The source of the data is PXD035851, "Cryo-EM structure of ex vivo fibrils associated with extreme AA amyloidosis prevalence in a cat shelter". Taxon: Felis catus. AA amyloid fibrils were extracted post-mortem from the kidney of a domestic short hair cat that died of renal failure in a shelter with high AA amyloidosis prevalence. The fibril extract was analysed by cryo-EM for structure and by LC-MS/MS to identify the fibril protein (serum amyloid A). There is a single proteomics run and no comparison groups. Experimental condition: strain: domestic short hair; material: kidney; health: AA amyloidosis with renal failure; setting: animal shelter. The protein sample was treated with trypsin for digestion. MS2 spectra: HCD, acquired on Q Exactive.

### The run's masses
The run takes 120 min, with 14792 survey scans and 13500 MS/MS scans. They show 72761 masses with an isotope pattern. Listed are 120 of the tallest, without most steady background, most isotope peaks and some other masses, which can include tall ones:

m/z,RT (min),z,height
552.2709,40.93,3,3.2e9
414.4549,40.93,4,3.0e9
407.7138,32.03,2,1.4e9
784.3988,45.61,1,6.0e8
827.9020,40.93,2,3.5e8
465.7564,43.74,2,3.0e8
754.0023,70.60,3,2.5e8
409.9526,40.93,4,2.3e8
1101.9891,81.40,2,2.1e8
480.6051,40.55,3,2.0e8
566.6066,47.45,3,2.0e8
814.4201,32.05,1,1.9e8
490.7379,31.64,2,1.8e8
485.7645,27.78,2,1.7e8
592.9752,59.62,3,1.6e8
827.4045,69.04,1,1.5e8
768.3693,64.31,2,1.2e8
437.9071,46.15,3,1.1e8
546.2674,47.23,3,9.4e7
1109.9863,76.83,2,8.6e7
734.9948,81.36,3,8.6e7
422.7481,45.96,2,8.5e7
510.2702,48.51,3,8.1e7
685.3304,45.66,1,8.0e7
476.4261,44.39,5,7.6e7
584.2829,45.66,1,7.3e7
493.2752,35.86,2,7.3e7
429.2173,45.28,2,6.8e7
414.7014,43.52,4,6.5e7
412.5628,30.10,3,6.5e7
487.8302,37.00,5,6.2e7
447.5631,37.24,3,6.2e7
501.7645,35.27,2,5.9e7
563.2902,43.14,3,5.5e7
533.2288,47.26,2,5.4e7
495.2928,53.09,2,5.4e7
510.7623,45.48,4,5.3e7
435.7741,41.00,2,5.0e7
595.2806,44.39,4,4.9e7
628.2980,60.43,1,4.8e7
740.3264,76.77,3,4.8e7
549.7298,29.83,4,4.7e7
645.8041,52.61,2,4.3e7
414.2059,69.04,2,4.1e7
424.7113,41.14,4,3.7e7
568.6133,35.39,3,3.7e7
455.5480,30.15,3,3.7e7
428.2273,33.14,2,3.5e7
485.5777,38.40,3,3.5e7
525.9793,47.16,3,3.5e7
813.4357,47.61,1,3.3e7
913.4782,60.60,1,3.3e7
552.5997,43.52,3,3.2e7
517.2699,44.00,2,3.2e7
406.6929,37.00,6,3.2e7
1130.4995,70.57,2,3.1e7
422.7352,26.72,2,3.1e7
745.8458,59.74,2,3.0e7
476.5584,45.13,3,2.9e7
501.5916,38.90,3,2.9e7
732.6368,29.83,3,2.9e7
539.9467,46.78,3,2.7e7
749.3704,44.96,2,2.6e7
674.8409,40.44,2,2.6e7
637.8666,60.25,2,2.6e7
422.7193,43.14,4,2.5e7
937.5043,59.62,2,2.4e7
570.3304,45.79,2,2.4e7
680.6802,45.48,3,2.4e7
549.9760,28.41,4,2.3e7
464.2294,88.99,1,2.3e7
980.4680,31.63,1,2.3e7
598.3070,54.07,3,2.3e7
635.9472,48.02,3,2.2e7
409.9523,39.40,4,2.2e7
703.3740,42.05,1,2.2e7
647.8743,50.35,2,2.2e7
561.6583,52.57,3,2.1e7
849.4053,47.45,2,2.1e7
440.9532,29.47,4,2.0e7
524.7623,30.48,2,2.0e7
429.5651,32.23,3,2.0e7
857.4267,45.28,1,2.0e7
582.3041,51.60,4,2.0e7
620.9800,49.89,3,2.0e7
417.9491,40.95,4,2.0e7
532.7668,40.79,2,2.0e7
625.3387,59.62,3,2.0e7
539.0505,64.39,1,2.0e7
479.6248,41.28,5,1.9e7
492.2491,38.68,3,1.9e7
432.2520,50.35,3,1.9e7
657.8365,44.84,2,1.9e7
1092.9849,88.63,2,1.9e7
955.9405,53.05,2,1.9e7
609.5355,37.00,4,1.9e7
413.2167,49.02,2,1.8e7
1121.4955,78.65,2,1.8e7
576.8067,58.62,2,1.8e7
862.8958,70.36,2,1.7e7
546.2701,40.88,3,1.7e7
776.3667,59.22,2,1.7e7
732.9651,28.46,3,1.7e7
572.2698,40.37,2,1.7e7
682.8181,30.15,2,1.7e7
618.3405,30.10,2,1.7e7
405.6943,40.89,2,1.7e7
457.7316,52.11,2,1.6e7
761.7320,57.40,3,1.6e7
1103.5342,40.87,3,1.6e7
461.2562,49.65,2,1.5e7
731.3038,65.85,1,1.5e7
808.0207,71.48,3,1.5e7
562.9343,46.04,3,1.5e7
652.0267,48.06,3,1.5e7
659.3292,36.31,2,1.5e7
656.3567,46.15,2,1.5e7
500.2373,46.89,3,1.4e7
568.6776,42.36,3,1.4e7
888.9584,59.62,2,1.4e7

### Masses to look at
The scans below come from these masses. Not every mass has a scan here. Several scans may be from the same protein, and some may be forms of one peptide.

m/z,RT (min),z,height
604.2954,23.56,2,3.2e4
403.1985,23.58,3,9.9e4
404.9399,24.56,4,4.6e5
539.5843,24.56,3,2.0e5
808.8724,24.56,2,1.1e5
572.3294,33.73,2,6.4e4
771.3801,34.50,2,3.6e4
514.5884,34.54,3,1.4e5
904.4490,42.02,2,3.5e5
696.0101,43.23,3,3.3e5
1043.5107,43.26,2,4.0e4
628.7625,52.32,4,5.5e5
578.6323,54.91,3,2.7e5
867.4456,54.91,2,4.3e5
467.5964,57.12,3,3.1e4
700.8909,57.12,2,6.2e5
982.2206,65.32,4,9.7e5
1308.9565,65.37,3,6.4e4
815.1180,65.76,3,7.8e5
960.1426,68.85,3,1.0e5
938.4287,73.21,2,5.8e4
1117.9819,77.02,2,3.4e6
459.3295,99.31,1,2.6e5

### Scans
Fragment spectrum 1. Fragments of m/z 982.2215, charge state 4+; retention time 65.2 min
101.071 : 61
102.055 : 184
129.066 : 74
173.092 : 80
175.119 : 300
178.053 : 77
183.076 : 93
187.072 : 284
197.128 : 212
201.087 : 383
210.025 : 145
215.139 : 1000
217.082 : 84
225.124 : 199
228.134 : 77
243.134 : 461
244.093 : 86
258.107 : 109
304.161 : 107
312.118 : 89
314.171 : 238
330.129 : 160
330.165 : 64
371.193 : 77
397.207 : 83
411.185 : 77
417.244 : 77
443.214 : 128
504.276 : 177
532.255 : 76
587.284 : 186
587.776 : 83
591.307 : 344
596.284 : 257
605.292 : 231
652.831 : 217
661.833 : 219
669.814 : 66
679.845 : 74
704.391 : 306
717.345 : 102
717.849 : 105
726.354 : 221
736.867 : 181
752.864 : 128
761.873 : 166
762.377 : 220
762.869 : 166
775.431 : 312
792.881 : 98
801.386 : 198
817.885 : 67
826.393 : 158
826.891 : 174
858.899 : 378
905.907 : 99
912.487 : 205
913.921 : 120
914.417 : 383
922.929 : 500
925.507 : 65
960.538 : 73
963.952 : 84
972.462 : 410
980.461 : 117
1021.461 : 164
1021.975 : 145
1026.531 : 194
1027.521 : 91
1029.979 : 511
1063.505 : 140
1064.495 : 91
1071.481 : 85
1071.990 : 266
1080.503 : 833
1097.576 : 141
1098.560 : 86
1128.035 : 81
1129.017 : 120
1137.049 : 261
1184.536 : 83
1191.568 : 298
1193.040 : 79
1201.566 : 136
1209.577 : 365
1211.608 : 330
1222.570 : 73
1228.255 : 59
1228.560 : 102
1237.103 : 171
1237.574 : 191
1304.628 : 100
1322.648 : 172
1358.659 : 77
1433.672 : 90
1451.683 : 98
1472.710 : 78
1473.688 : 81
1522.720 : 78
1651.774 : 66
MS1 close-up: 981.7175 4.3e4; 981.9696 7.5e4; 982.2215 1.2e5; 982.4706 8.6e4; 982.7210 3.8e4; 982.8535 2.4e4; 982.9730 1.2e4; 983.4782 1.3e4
Top hit: EIGEATEHLTQLEAELTDVQDENFNANHALSSLER selected as M+2
How sure: 0.99
Competing matches: -
Protein: Laminin subunit beta 2 (LAMB2, A0ABI8ASV9)
Peak annotations: 101.071 is immonium Q | 102.055 is a1 | 173.092 is int AT | 175.119 is y1 | 183.076 is int EA-H2O | 187.072 is int GE | 201.087 is int EA | 215.139 is a2 | 217.082 is int TD | 225.124 is b2-H2O | 228.134 is int VQ | 243.134 is b2 | 244.093 is int QD | 258.107 is int GEA | 304.161 is y2 | 312.118 is int EAE-H2O | 314.171 is int LEA | 330.129 is int EAE | 330.165 is int LTD | 371.193 is int QLE | 411.185 is b4-H2O | 417.244 is y3 | 443.214 is int LEAE | 504.276 is y4 | 532.255 is b10-H2O^2+ | 591.307 is y5 | 596.284 is b11-H2O^2+ | 605.292 is b11^2+ | 652.831 is b12-H2O^2+ | 661.833 is b12^2+ | 679.845 is y12^2+ | 704.391 is y6 | 717.345 is b13-H2O^2+ | 717.849 is b13-NH3^2+ | 726.354 is b13^2+ | 736.867 is y13^2+ | 752.864 is b14-H2O^2+ | 761.873 is b14^2+ | 762.377 is b14^2+ 13C | 775.431 is y7 | 792.881 is y14-NH3^2+ | 801.386 is y14^2+ | 817.885 is b15-NH3^2+ | 826.393 is b15^2+ | 826.891 is b15^2+ 13C | 858.899 is y15^2+ | 912.487 is y8 | 913.921 is y16-H2O^2+ | 914.417 is y16-NH3^2+ | 922.929 is y16^2+ | 963.952 is y17-NH3^2+ | 972.462 is y17^2+ | 980.461 is b9 | 1021.461 is y18-NH3^2+ | 1026.531 is y9 | 1029.979 is y18^2+ | 1063.505 is b10-H2O | 1071.481 is y19-H2O^2+ | 1071.990 is y19-NH3^2+ | 1080.503 is y19^2+ | 1097.576 is y10 | 1128.035 is y20-H2O^2+ | 1137.049 is y20^2+ | 1191.568 is b11-H2O | 1193.040 is y21-NH3^2+ | 1201.566 is y21^2+ | 1209.577 is b11 | 1211.608 is y11 | 1228.560 is y22-NH3^2+ | 1304.628 is b12-H2O | 1322.648 is b12 | 1433.672 is b13-H2O | 1451.683 is b13 | 1472.710 is y13 | 1522.720 is b14 | 1651.774 is b15

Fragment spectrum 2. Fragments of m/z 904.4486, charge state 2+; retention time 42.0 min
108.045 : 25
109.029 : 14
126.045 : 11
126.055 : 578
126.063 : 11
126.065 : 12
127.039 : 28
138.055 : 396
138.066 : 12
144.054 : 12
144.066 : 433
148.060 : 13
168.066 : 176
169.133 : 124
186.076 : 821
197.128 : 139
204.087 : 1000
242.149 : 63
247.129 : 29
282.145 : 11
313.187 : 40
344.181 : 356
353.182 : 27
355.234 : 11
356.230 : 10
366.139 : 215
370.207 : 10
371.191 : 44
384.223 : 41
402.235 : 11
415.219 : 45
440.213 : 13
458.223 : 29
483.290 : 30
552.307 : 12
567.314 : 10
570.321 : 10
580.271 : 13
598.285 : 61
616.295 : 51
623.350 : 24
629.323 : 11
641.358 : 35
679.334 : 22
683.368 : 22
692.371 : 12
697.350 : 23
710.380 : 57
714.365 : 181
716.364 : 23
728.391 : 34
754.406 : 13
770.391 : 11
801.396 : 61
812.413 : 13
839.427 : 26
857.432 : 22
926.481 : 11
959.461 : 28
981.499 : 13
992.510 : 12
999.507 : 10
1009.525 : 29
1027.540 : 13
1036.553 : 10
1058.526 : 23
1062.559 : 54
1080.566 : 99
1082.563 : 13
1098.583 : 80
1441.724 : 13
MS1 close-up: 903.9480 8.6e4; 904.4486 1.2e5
Top hit: unknown

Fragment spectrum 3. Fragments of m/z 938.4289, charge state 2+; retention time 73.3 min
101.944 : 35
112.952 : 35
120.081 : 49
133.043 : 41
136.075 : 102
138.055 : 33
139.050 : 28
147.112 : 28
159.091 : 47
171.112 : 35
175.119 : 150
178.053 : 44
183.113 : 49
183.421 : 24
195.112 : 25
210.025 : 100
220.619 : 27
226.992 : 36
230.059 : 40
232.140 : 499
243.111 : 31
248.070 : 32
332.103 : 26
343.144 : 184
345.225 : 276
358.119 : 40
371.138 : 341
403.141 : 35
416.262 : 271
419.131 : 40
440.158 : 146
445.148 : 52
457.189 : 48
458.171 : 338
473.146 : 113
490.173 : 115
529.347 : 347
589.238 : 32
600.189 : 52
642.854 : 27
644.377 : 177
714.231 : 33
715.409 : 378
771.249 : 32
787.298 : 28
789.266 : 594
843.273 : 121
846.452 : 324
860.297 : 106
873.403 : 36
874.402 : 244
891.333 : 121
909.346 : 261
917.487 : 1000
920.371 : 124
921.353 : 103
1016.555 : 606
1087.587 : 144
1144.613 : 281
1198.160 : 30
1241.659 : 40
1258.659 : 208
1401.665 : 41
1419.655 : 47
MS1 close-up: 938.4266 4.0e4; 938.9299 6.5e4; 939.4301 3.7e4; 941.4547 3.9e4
Top hit: C[Pyro-carbamidomethyl]GGLSC[Carbamidomethyl]NGAVAMADLALGR
How sure: 0.70
Competing matches: -
Protein: Laminin subunit beta 2 (LAMB2, A0ABI8ASV9), if the peptide is right
Peak annotations: 133.043 is immonium C(cam) | 171.112 is int GL | 175.119 is y1 | 230.059 is a3 | 232.140 is y2 | 243.111 is int NGA | 248.070 is int SC[Carbamidomethyl] | 332.103 is int C[Carbamidomethyl]NG | 343.144 is a4 | 345.225 is y3 | 371.138 is b4 | 403.141 is int C[Carbamidomethyl]NGA | 416.262 is y4 | 440.158 is b5-H2O | 458.171 is b5 | 529.347 is y5 | 600.189 is b6-H2O | 644.377 is y6 | 714.231 is b7-H2O | 715.409 is y7 | 771.249 is b8-H2O | 789.266 is b8 | 843.273 is b9-NH3 | 846.452 is y8 | 860.297 is b9 | 917.487 is y9 | 1016.555 is y10 | 1087.587 is y11 | 1144.613 is y12 | 1258.659 is y13 | 1401.665 is y14-NH3

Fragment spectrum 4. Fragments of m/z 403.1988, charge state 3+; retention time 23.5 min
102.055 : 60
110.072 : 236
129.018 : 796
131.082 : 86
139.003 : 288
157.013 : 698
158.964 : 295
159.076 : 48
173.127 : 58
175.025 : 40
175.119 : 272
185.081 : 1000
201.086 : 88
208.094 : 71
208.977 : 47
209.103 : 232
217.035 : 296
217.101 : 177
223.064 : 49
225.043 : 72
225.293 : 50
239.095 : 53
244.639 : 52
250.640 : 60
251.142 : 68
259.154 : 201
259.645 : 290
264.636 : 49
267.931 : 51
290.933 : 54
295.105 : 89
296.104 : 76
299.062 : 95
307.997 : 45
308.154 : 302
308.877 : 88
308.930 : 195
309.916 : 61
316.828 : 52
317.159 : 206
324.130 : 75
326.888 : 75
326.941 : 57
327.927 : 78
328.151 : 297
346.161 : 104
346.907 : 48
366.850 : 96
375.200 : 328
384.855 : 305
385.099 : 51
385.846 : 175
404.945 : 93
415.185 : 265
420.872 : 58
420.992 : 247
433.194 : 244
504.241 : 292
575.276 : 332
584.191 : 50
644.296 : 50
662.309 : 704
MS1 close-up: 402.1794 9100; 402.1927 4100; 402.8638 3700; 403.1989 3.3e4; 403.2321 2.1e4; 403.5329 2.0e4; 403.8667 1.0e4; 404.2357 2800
Top hit: HAHSLSAEAER
How sure: 0.99
Competing matches: -
Protein: Laminin subunit beta 2 (LAMB2, A0ABI8ASV9)
Peak annotations: 102.055 is immonium E | 110.072 is immonium H | 175.119 is y1 | 208.094 is b4-H2O^2+ | 209.103 is b2 | 217.101 is b4^2+ | 264.636 is b5-H2O^2+ | 308.154 is b6-H2O^2+ | 317.159 is b6^2+ | 328.151 is b3-H2O | 346.161 is b3 | 375.200 is y3 | 415.185 is b4-H2O | 433.194 is b4 | 504.241 is y4 | 575.276 is y5 | 644.296 is y6-H2O | 662.309 is y6

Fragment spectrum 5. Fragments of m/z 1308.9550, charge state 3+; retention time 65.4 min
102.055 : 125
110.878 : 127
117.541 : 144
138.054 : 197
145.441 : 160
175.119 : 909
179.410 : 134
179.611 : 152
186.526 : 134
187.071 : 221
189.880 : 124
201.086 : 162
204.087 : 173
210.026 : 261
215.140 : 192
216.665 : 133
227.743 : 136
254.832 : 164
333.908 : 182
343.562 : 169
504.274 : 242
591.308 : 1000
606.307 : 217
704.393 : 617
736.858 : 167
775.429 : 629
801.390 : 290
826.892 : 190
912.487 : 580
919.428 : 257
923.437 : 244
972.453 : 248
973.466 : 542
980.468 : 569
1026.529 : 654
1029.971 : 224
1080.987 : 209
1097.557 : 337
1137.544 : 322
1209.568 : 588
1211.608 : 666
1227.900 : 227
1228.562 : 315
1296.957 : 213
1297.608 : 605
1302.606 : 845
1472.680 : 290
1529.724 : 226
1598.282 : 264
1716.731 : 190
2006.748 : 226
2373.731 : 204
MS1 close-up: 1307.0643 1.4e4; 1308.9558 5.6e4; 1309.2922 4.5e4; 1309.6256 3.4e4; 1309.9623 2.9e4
Top hit: EIGEATEHLTQLEAELTDVQDENFNANHALSSLER selected as M+1
How sure: 0.75
Competing matches: EIGEATEHLTQLEAELTDVQ[Deamidated]DENFNANHALSSLER (0.05)
The extra dalton could be deamidation or an isotope peak.
Protein: Laminin subunit beta 2 (LAMB2, A0ABI8ASV9), if the peptide is right
Peak annotations, assuming the first: 102.055 is a1 | 175.119 is y1 | 187.071 is int GE | 201.086 is int EA | 215.140 is a2 | 504.274 is y4 | 591.308 is y5 | 606.307 is y11^2+ | 704.393 is y6 | 736.858 is y13^2+ | 775.429 is y7 | 801.390 is y14^2+ | 912.487 is y8 | 972.453 is y17^2+ | 980.468 is b9 | 1026.529 is y9 | 1029.971 is y18^2+ | 1097.557 is y10 | 1209.568 is b11 | 1211.608 is y11 | 1228.562 is y22-NH3^2+ | 1302.606 is p-H2O^3+ | 1472.680 is y26^2+

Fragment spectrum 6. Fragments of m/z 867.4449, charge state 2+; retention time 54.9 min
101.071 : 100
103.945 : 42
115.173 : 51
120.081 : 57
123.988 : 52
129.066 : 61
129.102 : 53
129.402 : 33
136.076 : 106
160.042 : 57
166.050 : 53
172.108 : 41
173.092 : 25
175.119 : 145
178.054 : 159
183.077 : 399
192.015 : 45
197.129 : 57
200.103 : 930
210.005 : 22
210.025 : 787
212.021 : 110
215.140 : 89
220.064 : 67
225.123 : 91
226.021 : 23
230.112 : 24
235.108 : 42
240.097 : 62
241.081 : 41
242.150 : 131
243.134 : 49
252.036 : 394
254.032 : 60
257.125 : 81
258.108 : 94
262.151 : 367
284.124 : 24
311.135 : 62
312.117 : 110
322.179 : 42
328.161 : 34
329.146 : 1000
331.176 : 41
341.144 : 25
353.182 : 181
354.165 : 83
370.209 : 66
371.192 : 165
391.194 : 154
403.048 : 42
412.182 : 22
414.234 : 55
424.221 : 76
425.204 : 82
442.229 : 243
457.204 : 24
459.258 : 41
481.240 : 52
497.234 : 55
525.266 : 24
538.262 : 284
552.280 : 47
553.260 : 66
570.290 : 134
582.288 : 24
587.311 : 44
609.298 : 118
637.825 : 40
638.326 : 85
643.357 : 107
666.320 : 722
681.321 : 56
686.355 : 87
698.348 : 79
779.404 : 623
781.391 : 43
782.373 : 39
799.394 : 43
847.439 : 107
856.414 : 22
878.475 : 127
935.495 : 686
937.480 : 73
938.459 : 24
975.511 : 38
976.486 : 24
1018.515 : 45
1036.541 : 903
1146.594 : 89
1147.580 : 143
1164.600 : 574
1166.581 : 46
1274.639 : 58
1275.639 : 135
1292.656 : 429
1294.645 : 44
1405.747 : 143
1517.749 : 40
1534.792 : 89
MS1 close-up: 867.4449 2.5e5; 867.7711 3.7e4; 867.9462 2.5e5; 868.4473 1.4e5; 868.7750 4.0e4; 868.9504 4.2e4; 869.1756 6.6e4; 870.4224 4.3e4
Top hit: AQELQQTGVLGAFESR
How sure: 0.99
Competing matches: -
Protein: Laminin subunit beta 2 (LAMB2, A0ABI8ASV9)
Peak annotations: 101.071 is immonium Q | 120.081 is immonium F | 129.066 is int GA | 172.108 is a2 | 175.119 is y1 | 183.077 is b2-NH3 | 200.103 is b2 | 215.140 is int EL-CO | 225.123 is int EL-H2O | 230.112 is int QT | 240.097 is int QE-H2O | 242.150 is int LQ | 243.134 is int EL | 257.125 is int QQ | 258.108 is int QE | 262.151 is y2 | 311.135 is b3-H2O | 312.117 is b3-NH3 | 329.146 is b3 | 353.182 is int QEL-H2O | 370.209 is int LQQ | 371.192 is int QEL | 391.194 is y3 | 414.234 is a4 | 424.221 is b4-H2O | 425.204 is b4-NH3 | 442.229 is b4 | 538.262 is y4 | 552.280 is b5-H2O | 553.260 is b5-NH3 | 570.290 is b5 | 609.298 is y5 | 637.825 is y12-H2O^2+ | 638.326 is y12-NH3^2+ | 666.320 is y6 | 681.321 is b6-NH3 | 698.348 is b6 | 779.404 is y7 | 781.391 is b7-H2O | 782.373 is b7-NH3 | 799.394 is b7 | 856.414 is b8 | 878.475 is y8 | 935.495 is y9 | 937.480 is b9-H2O | 938.459 is b9-NH3 | 1036.541 is y10 | 1146.594 is y11-H2O | 1147.580 is y11-NH3 | 1164.600 is y11 | 1274.639 is y12-H2O | 1275.639 is y12-NH3 | 1292.656 is y12 | 1405.747 is y13 | 1517.749 is y14-NH3 | 1534.792 is y14

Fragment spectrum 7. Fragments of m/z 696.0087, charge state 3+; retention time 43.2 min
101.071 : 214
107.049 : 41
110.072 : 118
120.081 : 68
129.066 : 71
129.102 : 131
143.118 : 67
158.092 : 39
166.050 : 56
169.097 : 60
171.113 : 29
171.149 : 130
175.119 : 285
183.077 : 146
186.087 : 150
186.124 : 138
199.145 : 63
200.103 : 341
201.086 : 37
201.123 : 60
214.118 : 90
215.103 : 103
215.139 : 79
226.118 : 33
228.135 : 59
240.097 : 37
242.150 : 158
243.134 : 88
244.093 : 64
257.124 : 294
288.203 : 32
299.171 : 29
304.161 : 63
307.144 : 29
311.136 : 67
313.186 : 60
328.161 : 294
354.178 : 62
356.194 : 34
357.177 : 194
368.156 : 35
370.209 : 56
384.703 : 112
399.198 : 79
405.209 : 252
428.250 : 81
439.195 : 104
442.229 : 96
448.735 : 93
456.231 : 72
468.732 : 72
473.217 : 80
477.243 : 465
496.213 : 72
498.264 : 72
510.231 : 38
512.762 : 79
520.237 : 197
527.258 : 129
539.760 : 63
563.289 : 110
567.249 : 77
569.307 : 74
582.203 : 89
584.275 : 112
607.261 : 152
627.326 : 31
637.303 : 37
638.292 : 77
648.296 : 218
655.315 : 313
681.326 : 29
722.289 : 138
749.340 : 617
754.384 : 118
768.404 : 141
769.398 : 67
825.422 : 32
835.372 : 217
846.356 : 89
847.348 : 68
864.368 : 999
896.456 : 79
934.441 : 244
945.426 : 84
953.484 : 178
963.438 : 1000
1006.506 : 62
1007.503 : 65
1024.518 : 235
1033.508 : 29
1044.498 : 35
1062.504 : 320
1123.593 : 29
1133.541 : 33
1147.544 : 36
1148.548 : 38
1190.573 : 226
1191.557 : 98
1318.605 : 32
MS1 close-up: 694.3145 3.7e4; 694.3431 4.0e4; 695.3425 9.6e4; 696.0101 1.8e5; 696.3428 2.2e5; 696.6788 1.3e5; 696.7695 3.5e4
Top hit: AQGAAQGAIQGAVVDTQDTER
How sure: 0.99
Competing matches: -
Protein: Laminin subunit beta 2 (LAMB2, A0ABI8ASV9)
Peak annotations: 101.071 is immonium Q | 129.066 is int GA | 143.118 is int AV-CO | 158.092 is y1-NH3 | 171.113 is int AV | 171.149 is int VV-CO | 175.119 is y1 | 183.077 is b2-NH3 | 186.087 is int QG | 199.145 is int VV | 200.103 is b2 | 215.103 is int VD | 228.135 is int GAV | 240.097 is b3-NH3 | 242.150 is int IQ | 244.093 is int QD | 257.124 is b3 | 299.171 is int IQG | 304.161 is y2 | 311.136 is b4-NH3 | 313.186 is int AIQ | 328.161 is b4 | 356.194 is int QGAV | 370.209 is int QGAI | 399.198 is b5 | 405.209 is y3 | 473.217 is y8-H2O^2+ | 510.231 is b6-NH3 | 520.237 is y4 | 527.258 is b6 | 567.249 is b7-NH3 | 584.275 is b7 | 637.303 is b8-H2O | 638.292 is b8-NH3 | 648.296 is y5 | 655.315 is b8 | 749.340 is y6 | 768.404 is b9 | 846.356 is y7-H2O | 847.348 is y7-NH3 | 864.368 is y7 | 896.456 is b10 | 945.426 is y8-H2O | 953.484 is b11 | 963.438 is y8 | 1006.506 is b12-H2O | 1007.503 is b12-H2O 13C | 1024.518 is b12 | 1044.498 is y9-H2O | 1062.504 is y9 | 1123.593 is b13 | 1133.541 is y10 | 1190.573 is y11

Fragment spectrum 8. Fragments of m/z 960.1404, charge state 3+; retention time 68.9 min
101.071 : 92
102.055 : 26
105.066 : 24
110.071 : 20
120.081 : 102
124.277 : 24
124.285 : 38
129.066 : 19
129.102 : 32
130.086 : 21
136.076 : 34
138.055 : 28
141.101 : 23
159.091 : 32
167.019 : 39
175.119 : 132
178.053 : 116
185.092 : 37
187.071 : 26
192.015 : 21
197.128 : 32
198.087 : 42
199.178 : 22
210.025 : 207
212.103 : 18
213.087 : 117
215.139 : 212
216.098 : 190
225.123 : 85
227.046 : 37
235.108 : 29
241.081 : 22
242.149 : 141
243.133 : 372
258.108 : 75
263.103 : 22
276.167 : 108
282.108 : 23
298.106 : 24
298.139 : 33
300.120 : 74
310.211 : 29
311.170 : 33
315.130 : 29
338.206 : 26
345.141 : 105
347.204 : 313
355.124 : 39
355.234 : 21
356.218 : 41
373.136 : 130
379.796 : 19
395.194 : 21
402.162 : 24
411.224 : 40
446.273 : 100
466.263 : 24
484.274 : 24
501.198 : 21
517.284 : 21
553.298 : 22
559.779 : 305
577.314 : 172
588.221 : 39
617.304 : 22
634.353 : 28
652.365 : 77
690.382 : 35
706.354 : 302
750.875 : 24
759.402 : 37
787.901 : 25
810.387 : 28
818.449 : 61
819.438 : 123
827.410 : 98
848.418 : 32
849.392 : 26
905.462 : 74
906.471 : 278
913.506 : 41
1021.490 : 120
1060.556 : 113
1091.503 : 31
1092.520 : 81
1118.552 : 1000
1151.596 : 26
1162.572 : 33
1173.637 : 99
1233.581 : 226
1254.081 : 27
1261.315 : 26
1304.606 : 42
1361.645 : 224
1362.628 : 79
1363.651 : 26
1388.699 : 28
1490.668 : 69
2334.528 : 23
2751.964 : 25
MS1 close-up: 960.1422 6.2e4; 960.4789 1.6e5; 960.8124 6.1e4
Top hit: ELIQSVKDFLSQEGADPDSIEMVATR
How sure: 0.99
Competing matches: -
Protein: Laminin subunit beta 2 (LAMB2, A0ABI8ASV9)
Peak annotations: 101.071 is immonium Q | 102.055 is a1 | 120.081 is immonium F | 129.066 is int GA | 175.119 is y1 | 185.092 is int DP-CO | 187.071 is int EG | 198.087 is int QS-H2O | 213.087 is int DP | 215.139 is a2 | 216.098 is int QS | 225.123 is b2-H2O | 235.108 is int DF-CO | 242.149 is int IQ | 243.133 is b2 | 258.108 is int QE | 263.103 is int DF | 276.167 is y2 | 282.108 is int PDS-H2O | 300.120 is int PDS | 315.130 is int QEG | 338.206 is b3-H2O | 345.141 is int SQE | 347.204 is y3 | 355.234 is int LIQ | 356.218 is b3 | 373.136 is int EGAD | 402.162 is int SQEG | 446.273 is y4 | 466.263 is b4-H2O | 484.274 is b4 | 553.298 is b5-H2O | 559.779 is y10^2+ | 577.314 is y5 | 617.304 is y11^2+ | 652.365 is b6-H2O | 706.354 is y6 | 750.875 is b13-NH3^2+ | 759.402 is b13^2+ | 787.901 is b14^2+ | 819.438 is y7 | 906.471 is y8 | 913.506 is b8 | 1021.490 is y9 | 1060.556 is b9 | 1118.552 is y10 | 1173.637 is b10 | 1233.581 is y11 | 1304.606 is y12 | 1361.645 is y13 | 1490.668 is y14

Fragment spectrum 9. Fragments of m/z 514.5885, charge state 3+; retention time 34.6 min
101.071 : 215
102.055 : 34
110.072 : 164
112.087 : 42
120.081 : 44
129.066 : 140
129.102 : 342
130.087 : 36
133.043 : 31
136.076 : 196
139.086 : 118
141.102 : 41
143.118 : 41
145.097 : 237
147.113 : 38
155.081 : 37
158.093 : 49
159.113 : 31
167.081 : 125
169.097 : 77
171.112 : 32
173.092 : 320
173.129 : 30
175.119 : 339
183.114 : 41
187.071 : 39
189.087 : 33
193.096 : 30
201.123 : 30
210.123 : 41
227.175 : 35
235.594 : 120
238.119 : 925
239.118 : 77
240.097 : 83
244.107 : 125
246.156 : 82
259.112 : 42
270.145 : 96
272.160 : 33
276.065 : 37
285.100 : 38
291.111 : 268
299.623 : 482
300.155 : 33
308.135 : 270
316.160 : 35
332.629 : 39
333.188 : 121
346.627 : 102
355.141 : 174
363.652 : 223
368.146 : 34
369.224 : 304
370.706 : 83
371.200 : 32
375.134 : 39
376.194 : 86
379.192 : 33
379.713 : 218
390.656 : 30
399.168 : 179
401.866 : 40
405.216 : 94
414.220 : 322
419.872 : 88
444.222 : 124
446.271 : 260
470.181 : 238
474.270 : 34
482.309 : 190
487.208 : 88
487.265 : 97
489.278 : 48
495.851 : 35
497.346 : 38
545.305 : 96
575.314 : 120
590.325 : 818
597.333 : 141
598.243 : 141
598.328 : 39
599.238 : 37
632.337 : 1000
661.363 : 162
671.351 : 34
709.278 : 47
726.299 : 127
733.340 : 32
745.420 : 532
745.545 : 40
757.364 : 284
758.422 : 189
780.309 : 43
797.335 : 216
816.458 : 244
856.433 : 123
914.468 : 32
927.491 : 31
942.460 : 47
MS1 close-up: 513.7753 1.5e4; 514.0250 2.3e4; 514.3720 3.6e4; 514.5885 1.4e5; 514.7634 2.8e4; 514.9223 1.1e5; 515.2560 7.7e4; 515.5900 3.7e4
Top hit: HM[Oxidation]ANQQALGELSAR
How sure: 0.99
Competing matches: -
Protein: Laminin subunit beta 2 (LAMB2, A0ABI8ASV9)
Peak annotations: 101.071 is immonium Q | 102.055 is immonium E | 110.072 is immonium H | 112.087 is immonium R-NH3 | 158.093 is y1-NH3 | 175.119 is y1 | 235.594 is b4^2+ | 246.156 is y2 | 272.160 is int LSA | 285.100 is b2 | 291.111 is b5-NH3^2+ | 299.623 is b5^2+ | 300.155 is int LGE | 316.160 is y3-NH3 | 333.188 is y3 | 355.141 is b6-NH3^2+ | 363.652 is b6^2+ | 390.656 is b7-NH3^2+ | 399.168 is b7^2+ | 446.271 is y4 | 470.181 is b4 | 575.314 is y5 | 598.243 is b5 | 632.337 is y6 | 709.278 is b6-NH3 | 726.299 is b6 | 733.340 is b7-CH4SO | 745.420 is y7 | 780.309 is b7-NH3 | 797.335 is b7 | 816.458 is y8 | 927.491 is y9-NH3

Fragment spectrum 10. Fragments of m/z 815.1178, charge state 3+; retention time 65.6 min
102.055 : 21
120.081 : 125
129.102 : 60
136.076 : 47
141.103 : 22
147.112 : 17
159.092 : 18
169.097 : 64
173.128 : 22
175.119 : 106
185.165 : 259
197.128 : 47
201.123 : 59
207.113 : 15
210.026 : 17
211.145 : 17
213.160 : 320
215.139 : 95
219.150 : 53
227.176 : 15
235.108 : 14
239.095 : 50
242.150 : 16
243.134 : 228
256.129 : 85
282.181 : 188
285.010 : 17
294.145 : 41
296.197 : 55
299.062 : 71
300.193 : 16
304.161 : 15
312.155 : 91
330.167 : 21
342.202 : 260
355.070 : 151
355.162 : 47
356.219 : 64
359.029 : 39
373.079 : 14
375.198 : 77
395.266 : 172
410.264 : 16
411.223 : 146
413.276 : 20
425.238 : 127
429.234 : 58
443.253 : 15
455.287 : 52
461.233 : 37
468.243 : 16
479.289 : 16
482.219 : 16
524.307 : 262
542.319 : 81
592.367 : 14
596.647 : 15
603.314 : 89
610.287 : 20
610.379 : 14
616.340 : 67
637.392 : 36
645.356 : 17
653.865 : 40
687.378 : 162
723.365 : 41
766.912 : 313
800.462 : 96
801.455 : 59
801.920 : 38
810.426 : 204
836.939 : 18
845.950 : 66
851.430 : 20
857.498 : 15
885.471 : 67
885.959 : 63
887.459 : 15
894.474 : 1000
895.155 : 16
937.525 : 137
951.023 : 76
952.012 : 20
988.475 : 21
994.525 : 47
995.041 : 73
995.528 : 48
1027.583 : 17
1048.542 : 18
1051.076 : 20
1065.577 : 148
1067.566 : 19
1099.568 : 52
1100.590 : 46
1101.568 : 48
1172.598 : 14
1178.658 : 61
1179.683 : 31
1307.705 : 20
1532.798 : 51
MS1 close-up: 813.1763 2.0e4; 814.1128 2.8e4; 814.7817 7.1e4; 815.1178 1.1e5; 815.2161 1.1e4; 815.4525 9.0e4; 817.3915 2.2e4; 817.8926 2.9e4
Top hit: VLELSIPASPEQIQHLAGAIAER selected as M+1
How sure: 0.99
Competing matches: -
Protein: Laminin subunit beta 2 (LAMB2, A0ABI8ASV9)
Peak annotations: 102.055 is immonium E | 141.103 is int PA-CO | 169.097 is int PA | 173.128 is int LS-CO | 175.119 is y1 | 185.165 is a2 | 201.123 is int LS | 211.145 is int IP | 213.160 is b2 | 215.139 is int LE-CO | 242.150 is int QI | 243.134 is int LE | 256.129 is int PAS | 282.181 is int IPA | 304.161 is y2 | 312.155 is int ELS-H2O | 330.167 is int ELS | 342.202 is b3 | 355.162 is int PEQ | 356.219 is int LEL | 375.198 is y3 | 443.253 is int LELS | 455.287 is b4 | 468.243 is int PEQI | 524.307 is b5-H2O | 542.319 is b5 | 610.287 is int PASPEQ | 616.340 is y6 | 637.392 is b6-H2O | 645.356 is y12-NH3^2+ | 653.865 is y12^2+ | 687.378 is y7 | 766.912 is y14^2+ | 800.462 is y8 | 801.920 is y15-NH3^2+ | 810.426 is y15^2+ | 836.939 is y16-H2O^2+ | 845.950 is y16^2+ | 885.471 is y17-H2O^2+ | 885.959 is y17-NH3^2+ | 894.474 is y17^2+ | 937.525 is y9 | 951.023 is y18^2+ | 994.525 is y19^2+ | 1048.542 is y10-NH3 | 1051.076 is y20^2+ | 1065.577 is y10 | 1178.658 is y11

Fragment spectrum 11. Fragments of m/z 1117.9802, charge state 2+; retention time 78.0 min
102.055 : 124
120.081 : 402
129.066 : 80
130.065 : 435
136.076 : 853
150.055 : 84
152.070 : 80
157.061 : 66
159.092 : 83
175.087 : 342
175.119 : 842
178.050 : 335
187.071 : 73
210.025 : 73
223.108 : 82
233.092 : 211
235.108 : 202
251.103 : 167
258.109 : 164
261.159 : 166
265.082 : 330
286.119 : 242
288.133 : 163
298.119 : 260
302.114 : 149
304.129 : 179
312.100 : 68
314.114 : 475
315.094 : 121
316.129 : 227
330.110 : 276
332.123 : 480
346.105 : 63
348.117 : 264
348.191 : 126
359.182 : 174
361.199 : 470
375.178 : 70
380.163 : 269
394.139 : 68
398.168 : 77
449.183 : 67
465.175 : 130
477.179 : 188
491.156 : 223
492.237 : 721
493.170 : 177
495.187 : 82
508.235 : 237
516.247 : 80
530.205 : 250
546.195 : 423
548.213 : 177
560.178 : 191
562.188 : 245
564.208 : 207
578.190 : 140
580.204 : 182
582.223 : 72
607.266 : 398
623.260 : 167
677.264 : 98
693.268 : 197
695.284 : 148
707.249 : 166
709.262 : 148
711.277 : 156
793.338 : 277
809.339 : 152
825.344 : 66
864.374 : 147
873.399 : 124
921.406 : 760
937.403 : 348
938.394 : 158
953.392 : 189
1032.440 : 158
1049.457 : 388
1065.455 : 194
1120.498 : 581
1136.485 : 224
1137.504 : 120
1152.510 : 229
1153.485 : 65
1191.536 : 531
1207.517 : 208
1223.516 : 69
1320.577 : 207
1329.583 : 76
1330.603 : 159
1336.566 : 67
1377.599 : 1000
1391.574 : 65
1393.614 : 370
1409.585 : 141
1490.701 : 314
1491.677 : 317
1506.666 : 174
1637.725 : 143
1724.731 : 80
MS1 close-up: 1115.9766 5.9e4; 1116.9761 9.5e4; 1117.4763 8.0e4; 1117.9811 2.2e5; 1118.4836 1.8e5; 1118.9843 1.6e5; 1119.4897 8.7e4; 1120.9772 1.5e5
Top hit: unknown

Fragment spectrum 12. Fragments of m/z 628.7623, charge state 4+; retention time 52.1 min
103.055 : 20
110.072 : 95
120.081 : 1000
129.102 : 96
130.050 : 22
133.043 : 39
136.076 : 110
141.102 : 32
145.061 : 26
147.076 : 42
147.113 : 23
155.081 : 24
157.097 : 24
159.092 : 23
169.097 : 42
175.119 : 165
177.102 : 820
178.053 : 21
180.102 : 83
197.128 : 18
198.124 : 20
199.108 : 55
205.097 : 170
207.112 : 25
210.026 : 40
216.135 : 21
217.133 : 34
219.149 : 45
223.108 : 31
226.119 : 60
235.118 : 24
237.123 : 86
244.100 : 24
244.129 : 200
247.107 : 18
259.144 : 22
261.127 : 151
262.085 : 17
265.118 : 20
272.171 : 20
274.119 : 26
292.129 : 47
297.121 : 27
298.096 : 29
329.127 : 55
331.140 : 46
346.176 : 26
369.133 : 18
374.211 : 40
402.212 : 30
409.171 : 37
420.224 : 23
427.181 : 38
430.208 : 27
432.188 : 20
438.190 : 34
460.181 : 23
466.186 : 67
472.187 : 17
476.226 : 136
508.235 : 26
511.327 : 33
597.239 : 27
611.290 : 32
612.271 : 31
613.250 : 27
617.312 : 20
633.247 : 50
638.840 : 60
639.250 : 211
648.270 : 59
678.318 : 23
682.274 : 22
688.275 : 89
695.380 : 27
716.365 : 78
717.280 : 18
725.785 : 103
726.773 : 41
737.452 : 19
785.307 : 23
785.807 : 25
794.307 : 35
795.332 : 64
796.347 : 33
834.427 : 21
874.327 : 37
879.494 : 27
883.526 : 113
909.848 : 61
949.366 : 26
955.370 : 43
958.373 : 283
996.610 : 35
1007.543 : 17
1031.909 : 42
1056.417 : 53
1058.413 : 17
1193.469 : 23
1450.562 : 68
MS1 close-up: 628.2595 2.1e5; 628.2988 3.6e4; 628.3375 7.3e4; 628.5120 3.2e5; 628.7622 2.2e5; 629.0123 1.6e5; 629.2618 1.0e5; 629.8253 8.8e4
Top hit: GFSGVFPAC[Carbamidomethyl]HPC[Carbamidomethyl]HTC[Carbamidomethyl]FGDWDR selected as M+2
How sure: 0.99
Competing matches: -
Protein: Laminin subunit beta 2 (LAMB2, A0ABI8ASV9)
Peak annotations: 110.072 is immonium H | 120.081 is immonium F | 129.102 is int GV-CO | 133.043 is immonium C(cam) | 141.102 is int PA-CO | 145.061 is int SG | 157.097 is int GV | 159.092 is immonium W | 169.097 is int PA | 175.119 is y1 | 177.102 is a2 | 205.097 is b2 | 226.119 is int SGV-H2O | 235.118 is int HP | 244.129 is int SGV | 262.085 is int TC[Carbamidomethyl] | 274.119 is b3-H2O | 292.129 is b3 | 298.096 is int C[Carbamidomethyl]H | 329.127 is int PAC[Carbamidomethyl] | 331.140 is b4-H2O | 369.133 is int AC[Carbamidomethyl]H | 430.208 is b5-H2O | 466.186 is int PAC[Carbamidomethyl]H | 476.226 is y3 | 597.239 is y9^2+ | 639.250 is y15^3+ | 648.270 is y5 | 688.275 is y16^3+ | 725.785 is y11^2+ | 785.307 is y12-H2O^2+ | 785.807 is y12-NH3^2+ | 794.307 is y12^2+ | 795.332 is y6 | 874.327 is y13^2+ | 909.848 is y14^2+ | 949.366 is y15-H2O^2+ | 955.370 is y7 | 958.373 is y15^2+ | 1031.909 is y16^2+ | 1056.417 is y8 | 1193.469 is y9 | 1450.562 is y11

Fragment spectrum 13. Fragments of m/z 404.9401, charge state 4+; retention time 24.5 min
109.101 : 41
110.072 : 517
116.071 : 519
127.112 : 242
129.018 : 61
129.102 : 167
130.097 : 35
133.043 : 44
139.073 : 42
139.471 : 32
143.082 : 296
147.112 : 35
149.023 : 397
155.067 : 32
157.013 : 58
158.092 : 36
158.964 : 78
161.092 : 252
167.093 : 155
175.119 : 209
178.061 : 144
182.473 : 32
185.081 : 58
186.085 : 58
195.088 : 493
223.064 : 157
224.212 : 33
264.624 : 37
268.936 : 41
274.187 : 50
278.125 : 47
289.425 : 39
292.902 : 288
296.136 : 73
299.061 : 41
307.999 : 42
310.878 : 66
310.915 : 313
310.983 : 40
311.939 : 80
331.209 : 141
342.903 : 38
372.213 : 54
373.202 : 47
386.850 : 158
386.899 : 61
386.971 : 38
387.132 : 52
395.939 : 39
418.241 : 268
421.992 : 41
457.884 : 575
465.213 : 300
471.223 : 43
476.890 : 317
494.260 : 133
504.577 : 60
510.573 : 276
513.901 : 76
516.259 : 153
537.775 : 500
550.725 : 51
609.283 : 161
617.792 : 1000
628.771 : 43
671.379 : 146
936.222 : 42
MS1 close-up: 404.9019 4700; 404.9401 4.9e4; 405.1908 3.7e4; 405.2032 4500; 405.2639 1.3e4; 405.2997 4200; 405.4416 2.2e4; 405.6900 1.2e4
Top hit: STGHC[Carbamidomethyl]SC[Carbamidomethyl]RPGVSGVR
How sure: 0.99
Competing matches: -
Protein: Laminin subunit beta 2 (LAMB2, A0ABI8ASV9)
Peak annotations: 110.072 is immonium H | 133.043 is immonium C(cam) | 158.092 is y1-NH3 | 161.092 is a2 | 167.093 is int GH-CO | 175.119 is y1 | 195.088 is int GH | 274.187 is y2 | 278.125 is int TGH-H2O | 296.136 is int TGH | 331.209 is y3 | 418.241 is y4 | 457.884 is y12^3+ | 476.890 is y13^3+ | 494.260 is y9^2+ | 510.573 is y14^3+ | 537.775 is y10^2+ | 550.725 is b10^2+ | 609.283 is y11-NH3^2+ | 617.792 is y11^2+ | 671.379 is y7

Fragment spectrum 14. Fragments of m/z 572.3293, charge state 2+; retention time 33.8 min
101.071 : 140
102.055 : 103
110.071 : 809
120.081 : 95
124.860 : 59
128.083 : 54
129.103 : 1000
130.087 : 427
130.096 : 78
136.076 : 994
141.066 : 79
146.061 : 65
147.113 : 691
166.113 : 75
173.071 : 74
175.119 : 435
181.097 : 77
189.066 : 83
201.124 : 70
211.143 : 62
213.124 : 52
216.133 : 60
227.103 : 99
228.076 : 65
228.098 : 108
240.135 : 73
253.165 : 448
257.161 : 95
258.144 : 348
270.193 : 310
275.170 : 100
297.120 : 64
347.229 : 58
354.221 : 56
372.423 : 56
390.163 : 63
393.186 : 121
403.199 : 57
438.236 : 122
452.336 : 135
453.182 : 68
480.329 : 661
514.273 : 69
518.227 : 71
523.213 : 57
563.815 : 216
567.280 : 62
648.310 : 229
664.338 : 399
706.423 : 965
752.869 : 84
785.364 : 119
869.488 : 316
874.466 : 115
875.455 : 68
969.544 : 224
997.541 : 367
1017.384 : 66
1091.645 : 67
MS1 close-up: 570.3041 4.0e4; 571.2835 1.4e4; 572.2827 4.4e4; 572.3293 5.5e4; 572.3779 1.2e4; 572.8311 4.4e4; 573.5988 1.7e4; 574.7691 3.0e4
Top hit: IRPIPEYQK
How sure: 0.99
Competing matches: -
Protein: Alkylglycerone-phosphate synthase (AGPS, A0ABI7ZJ06)
Peak annotations: 101.071 is immonium Q | 102.055 is immonium E | 129.103 is y1-H2O | 130.087 is y1-NH3 | 136.076 is immonium Y | 147.113 is y1 | 211.143 is int PI | 227.103 is int PE | 253.165 is b2-NH3 | 257.161 is y2-H2O | 258.144 is y2-NH3 | 270.193 is b2 | 275.170 is y2 | 390.163 is int PEY | 438.236 is y3 | 452.336 is a4 | 480.329 is b4 | 518.227 is int PEYQ | 563.815 is p-NH3^2+ | 567.280 is y4 | 664.338 is y5 | 706.423 is b6 | 869.488 is b7 | 874.466 is y7 | 997.541 is b8

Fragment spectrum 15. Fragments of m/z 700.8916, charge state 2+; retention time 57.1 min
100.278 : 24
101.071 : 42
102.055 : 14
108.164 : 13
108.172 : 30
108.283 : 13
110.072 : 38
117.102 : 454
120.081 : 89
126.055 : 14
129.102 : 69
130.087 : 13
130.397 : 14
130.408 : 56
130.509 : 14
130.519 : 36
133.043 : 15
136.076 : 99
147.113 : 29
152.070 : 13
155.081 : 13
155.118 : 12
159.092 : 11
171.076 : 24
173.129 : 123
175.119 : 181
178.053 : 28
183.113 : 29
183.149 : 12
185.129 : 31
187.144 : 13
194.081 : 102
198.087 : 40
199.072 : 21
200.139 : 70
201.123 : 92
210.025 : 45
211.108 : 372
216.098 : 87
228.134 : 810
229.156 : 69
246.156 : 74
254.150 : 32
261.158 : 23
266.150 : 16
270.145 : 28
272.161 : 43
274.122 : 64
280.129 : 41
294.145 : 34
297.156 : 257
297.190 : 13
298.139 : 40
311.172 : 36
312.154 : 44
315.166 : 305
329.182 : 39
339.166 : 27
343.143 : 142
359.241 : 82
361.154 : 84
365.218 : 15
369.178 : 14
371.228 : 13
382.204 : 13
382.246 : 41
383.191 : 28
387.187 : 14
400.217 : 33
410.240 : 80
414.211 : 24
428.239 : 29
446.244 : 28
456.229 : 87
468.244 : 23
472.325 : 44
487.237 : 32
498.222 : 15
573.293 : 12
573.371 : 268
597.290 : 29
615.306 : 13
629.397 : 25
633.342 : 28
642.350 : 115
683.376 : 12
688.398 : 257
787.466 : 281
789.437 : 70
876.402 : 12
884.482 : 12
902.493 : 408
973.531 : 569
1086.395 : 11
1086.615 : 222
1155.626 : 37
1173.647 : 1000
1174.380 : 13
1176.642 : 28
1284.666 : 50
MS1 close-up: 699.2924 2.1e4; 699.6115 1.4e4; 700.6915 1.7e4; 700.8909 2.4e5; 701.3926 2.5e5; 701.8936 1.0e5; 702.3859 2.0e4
Top hit: VQSLADVDTILAR
How sure: 0.99
Competing matches: -
Protein: Laminin subunit beta 2 (LAMB2, A0ABI8ASV9)
Peak annotations: 101.071 is immonium Q | 173.129 is int SL-CO | 175.119 is y1 | 183.113 is int SL-H2O | 185.129 is int LA | 198.087 is int QS-H2O | 200.139 is a2 | 201.123 is int SL | 211.108 is b2-NH3 | 216.098 is int QS | 228.134 is b2 | 246.156 is y2 | 254.150 is int SLA-H2O | 272.161 is int SLA | 297.156 is b3-H2O | 298.139 is b3-NH3 | 311.172 is int QSL-H2O | 315.166 is b3 | 329.182 is int QSL | 359.241 is y3 | 387.187 is int SLAD | 400.217 is int QSLA | 410.240 is b4-H2O | 472.325 is y4 | 573.371 is y5 | 597.290 is b6-NH3 | 642.350 is y12-H2O^2+ | 688.398 is y6 | 787.466 is y7 | 884.482 is y8-H2O | 902.493 is y8 | 973.531 is y9 | 1086.615 is y10 | 1155.626 is b11 | 1173.647 is y11

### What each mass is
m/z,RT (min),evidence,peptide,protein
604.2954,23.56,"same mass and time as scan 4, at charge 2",HAHSLSAEAER,LAMB2
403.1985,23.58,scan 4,HAHSLSAEAER,LAMB2
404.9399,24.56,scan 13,STGHC[Carbamidomethyl]SC[Carbamidomethyl]RPGVSGVR,LAMB2
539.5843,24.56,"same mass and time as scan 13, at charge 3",STGHC[Carbamidomethyl]SC[Carbamidomethyl]RPGVSGVR,LAMB2
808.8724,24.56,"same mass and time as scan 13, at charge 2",STGHC[Carbamidomethyl]SC[Carbamidomethyl]RPGVSGVR,LAMB2
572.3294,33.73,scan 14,IRPIPEYQK,AGPS
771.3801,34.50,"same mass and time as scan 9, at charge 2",HM[Oxidation]ANQQALGELSAR,LAMB2
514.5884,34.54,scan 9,HM[Oxidation]ANQQALGELSAR,LAMB2
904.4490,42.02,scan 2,unassigned,-
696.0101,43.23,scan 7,AQGAAQGAIQGAVVDTQDTER,LAMB2
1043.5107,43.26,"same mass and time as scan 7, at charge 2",AQGAAQGAIQGAVVDTQDTER,LAMB2
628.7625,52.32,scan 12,GFSGVFPAC[Carbamidomethyl]HPC[Carbamidomethyl]HTC[Carbamidomethyl]FGDWDR selected as M+2,LAMB2
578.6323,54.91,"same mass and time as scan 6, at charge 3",AQELQQTGVLGAFESR,LAMB2
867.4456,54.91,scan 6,AQELQQTGVLGAFESR,LAMB2
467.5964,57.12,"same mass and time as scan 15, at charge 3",VQSLADVDTILAR,LAMB2
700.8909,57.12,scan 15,VQSLADVDTILAR,LAMB2
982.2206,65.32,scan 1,EIGEATEHLTQLEAELTDVQDENFNANHALSSLER selected as M+2,LAMB2
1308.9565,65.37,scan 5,EIGEATEHLTQLEAELTDVQDENFNANHALSSLER selected as M+1 (uncertain),"LAMB2, if the peptide is right"
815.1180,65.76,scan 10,VLELSIPASPEQIQHLAGAIAER selected as M+1,LAMB2
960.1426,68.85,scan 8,ELIQSVKDFLSQEGADPDSIEMVATR,LAMB2
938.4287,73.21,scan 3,C[Pyro-carbamidomethyl]GGLSC[Carbamidomethyl]NGAVAMADLALGR (uncertain),"LAMB2, if the peptide is right"
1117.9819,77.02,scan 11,unassigned,-
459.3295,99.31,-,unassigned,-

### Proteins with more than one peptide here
- Scans 1, 4, 6, 7, 8, 9, 10, 12, 13 and 15: 10 peptides of Laminin subunit beta 2 (LAMB2, A0ABI8ASV9). These scans cover residues 1161-1175, 1182-1202, 1218-1233, 1271-1305, 1338-1348, 1386-1399, 1517-1578 and 1620-1640 of its 1801 residues. Scans 3 and 5 may belong here too.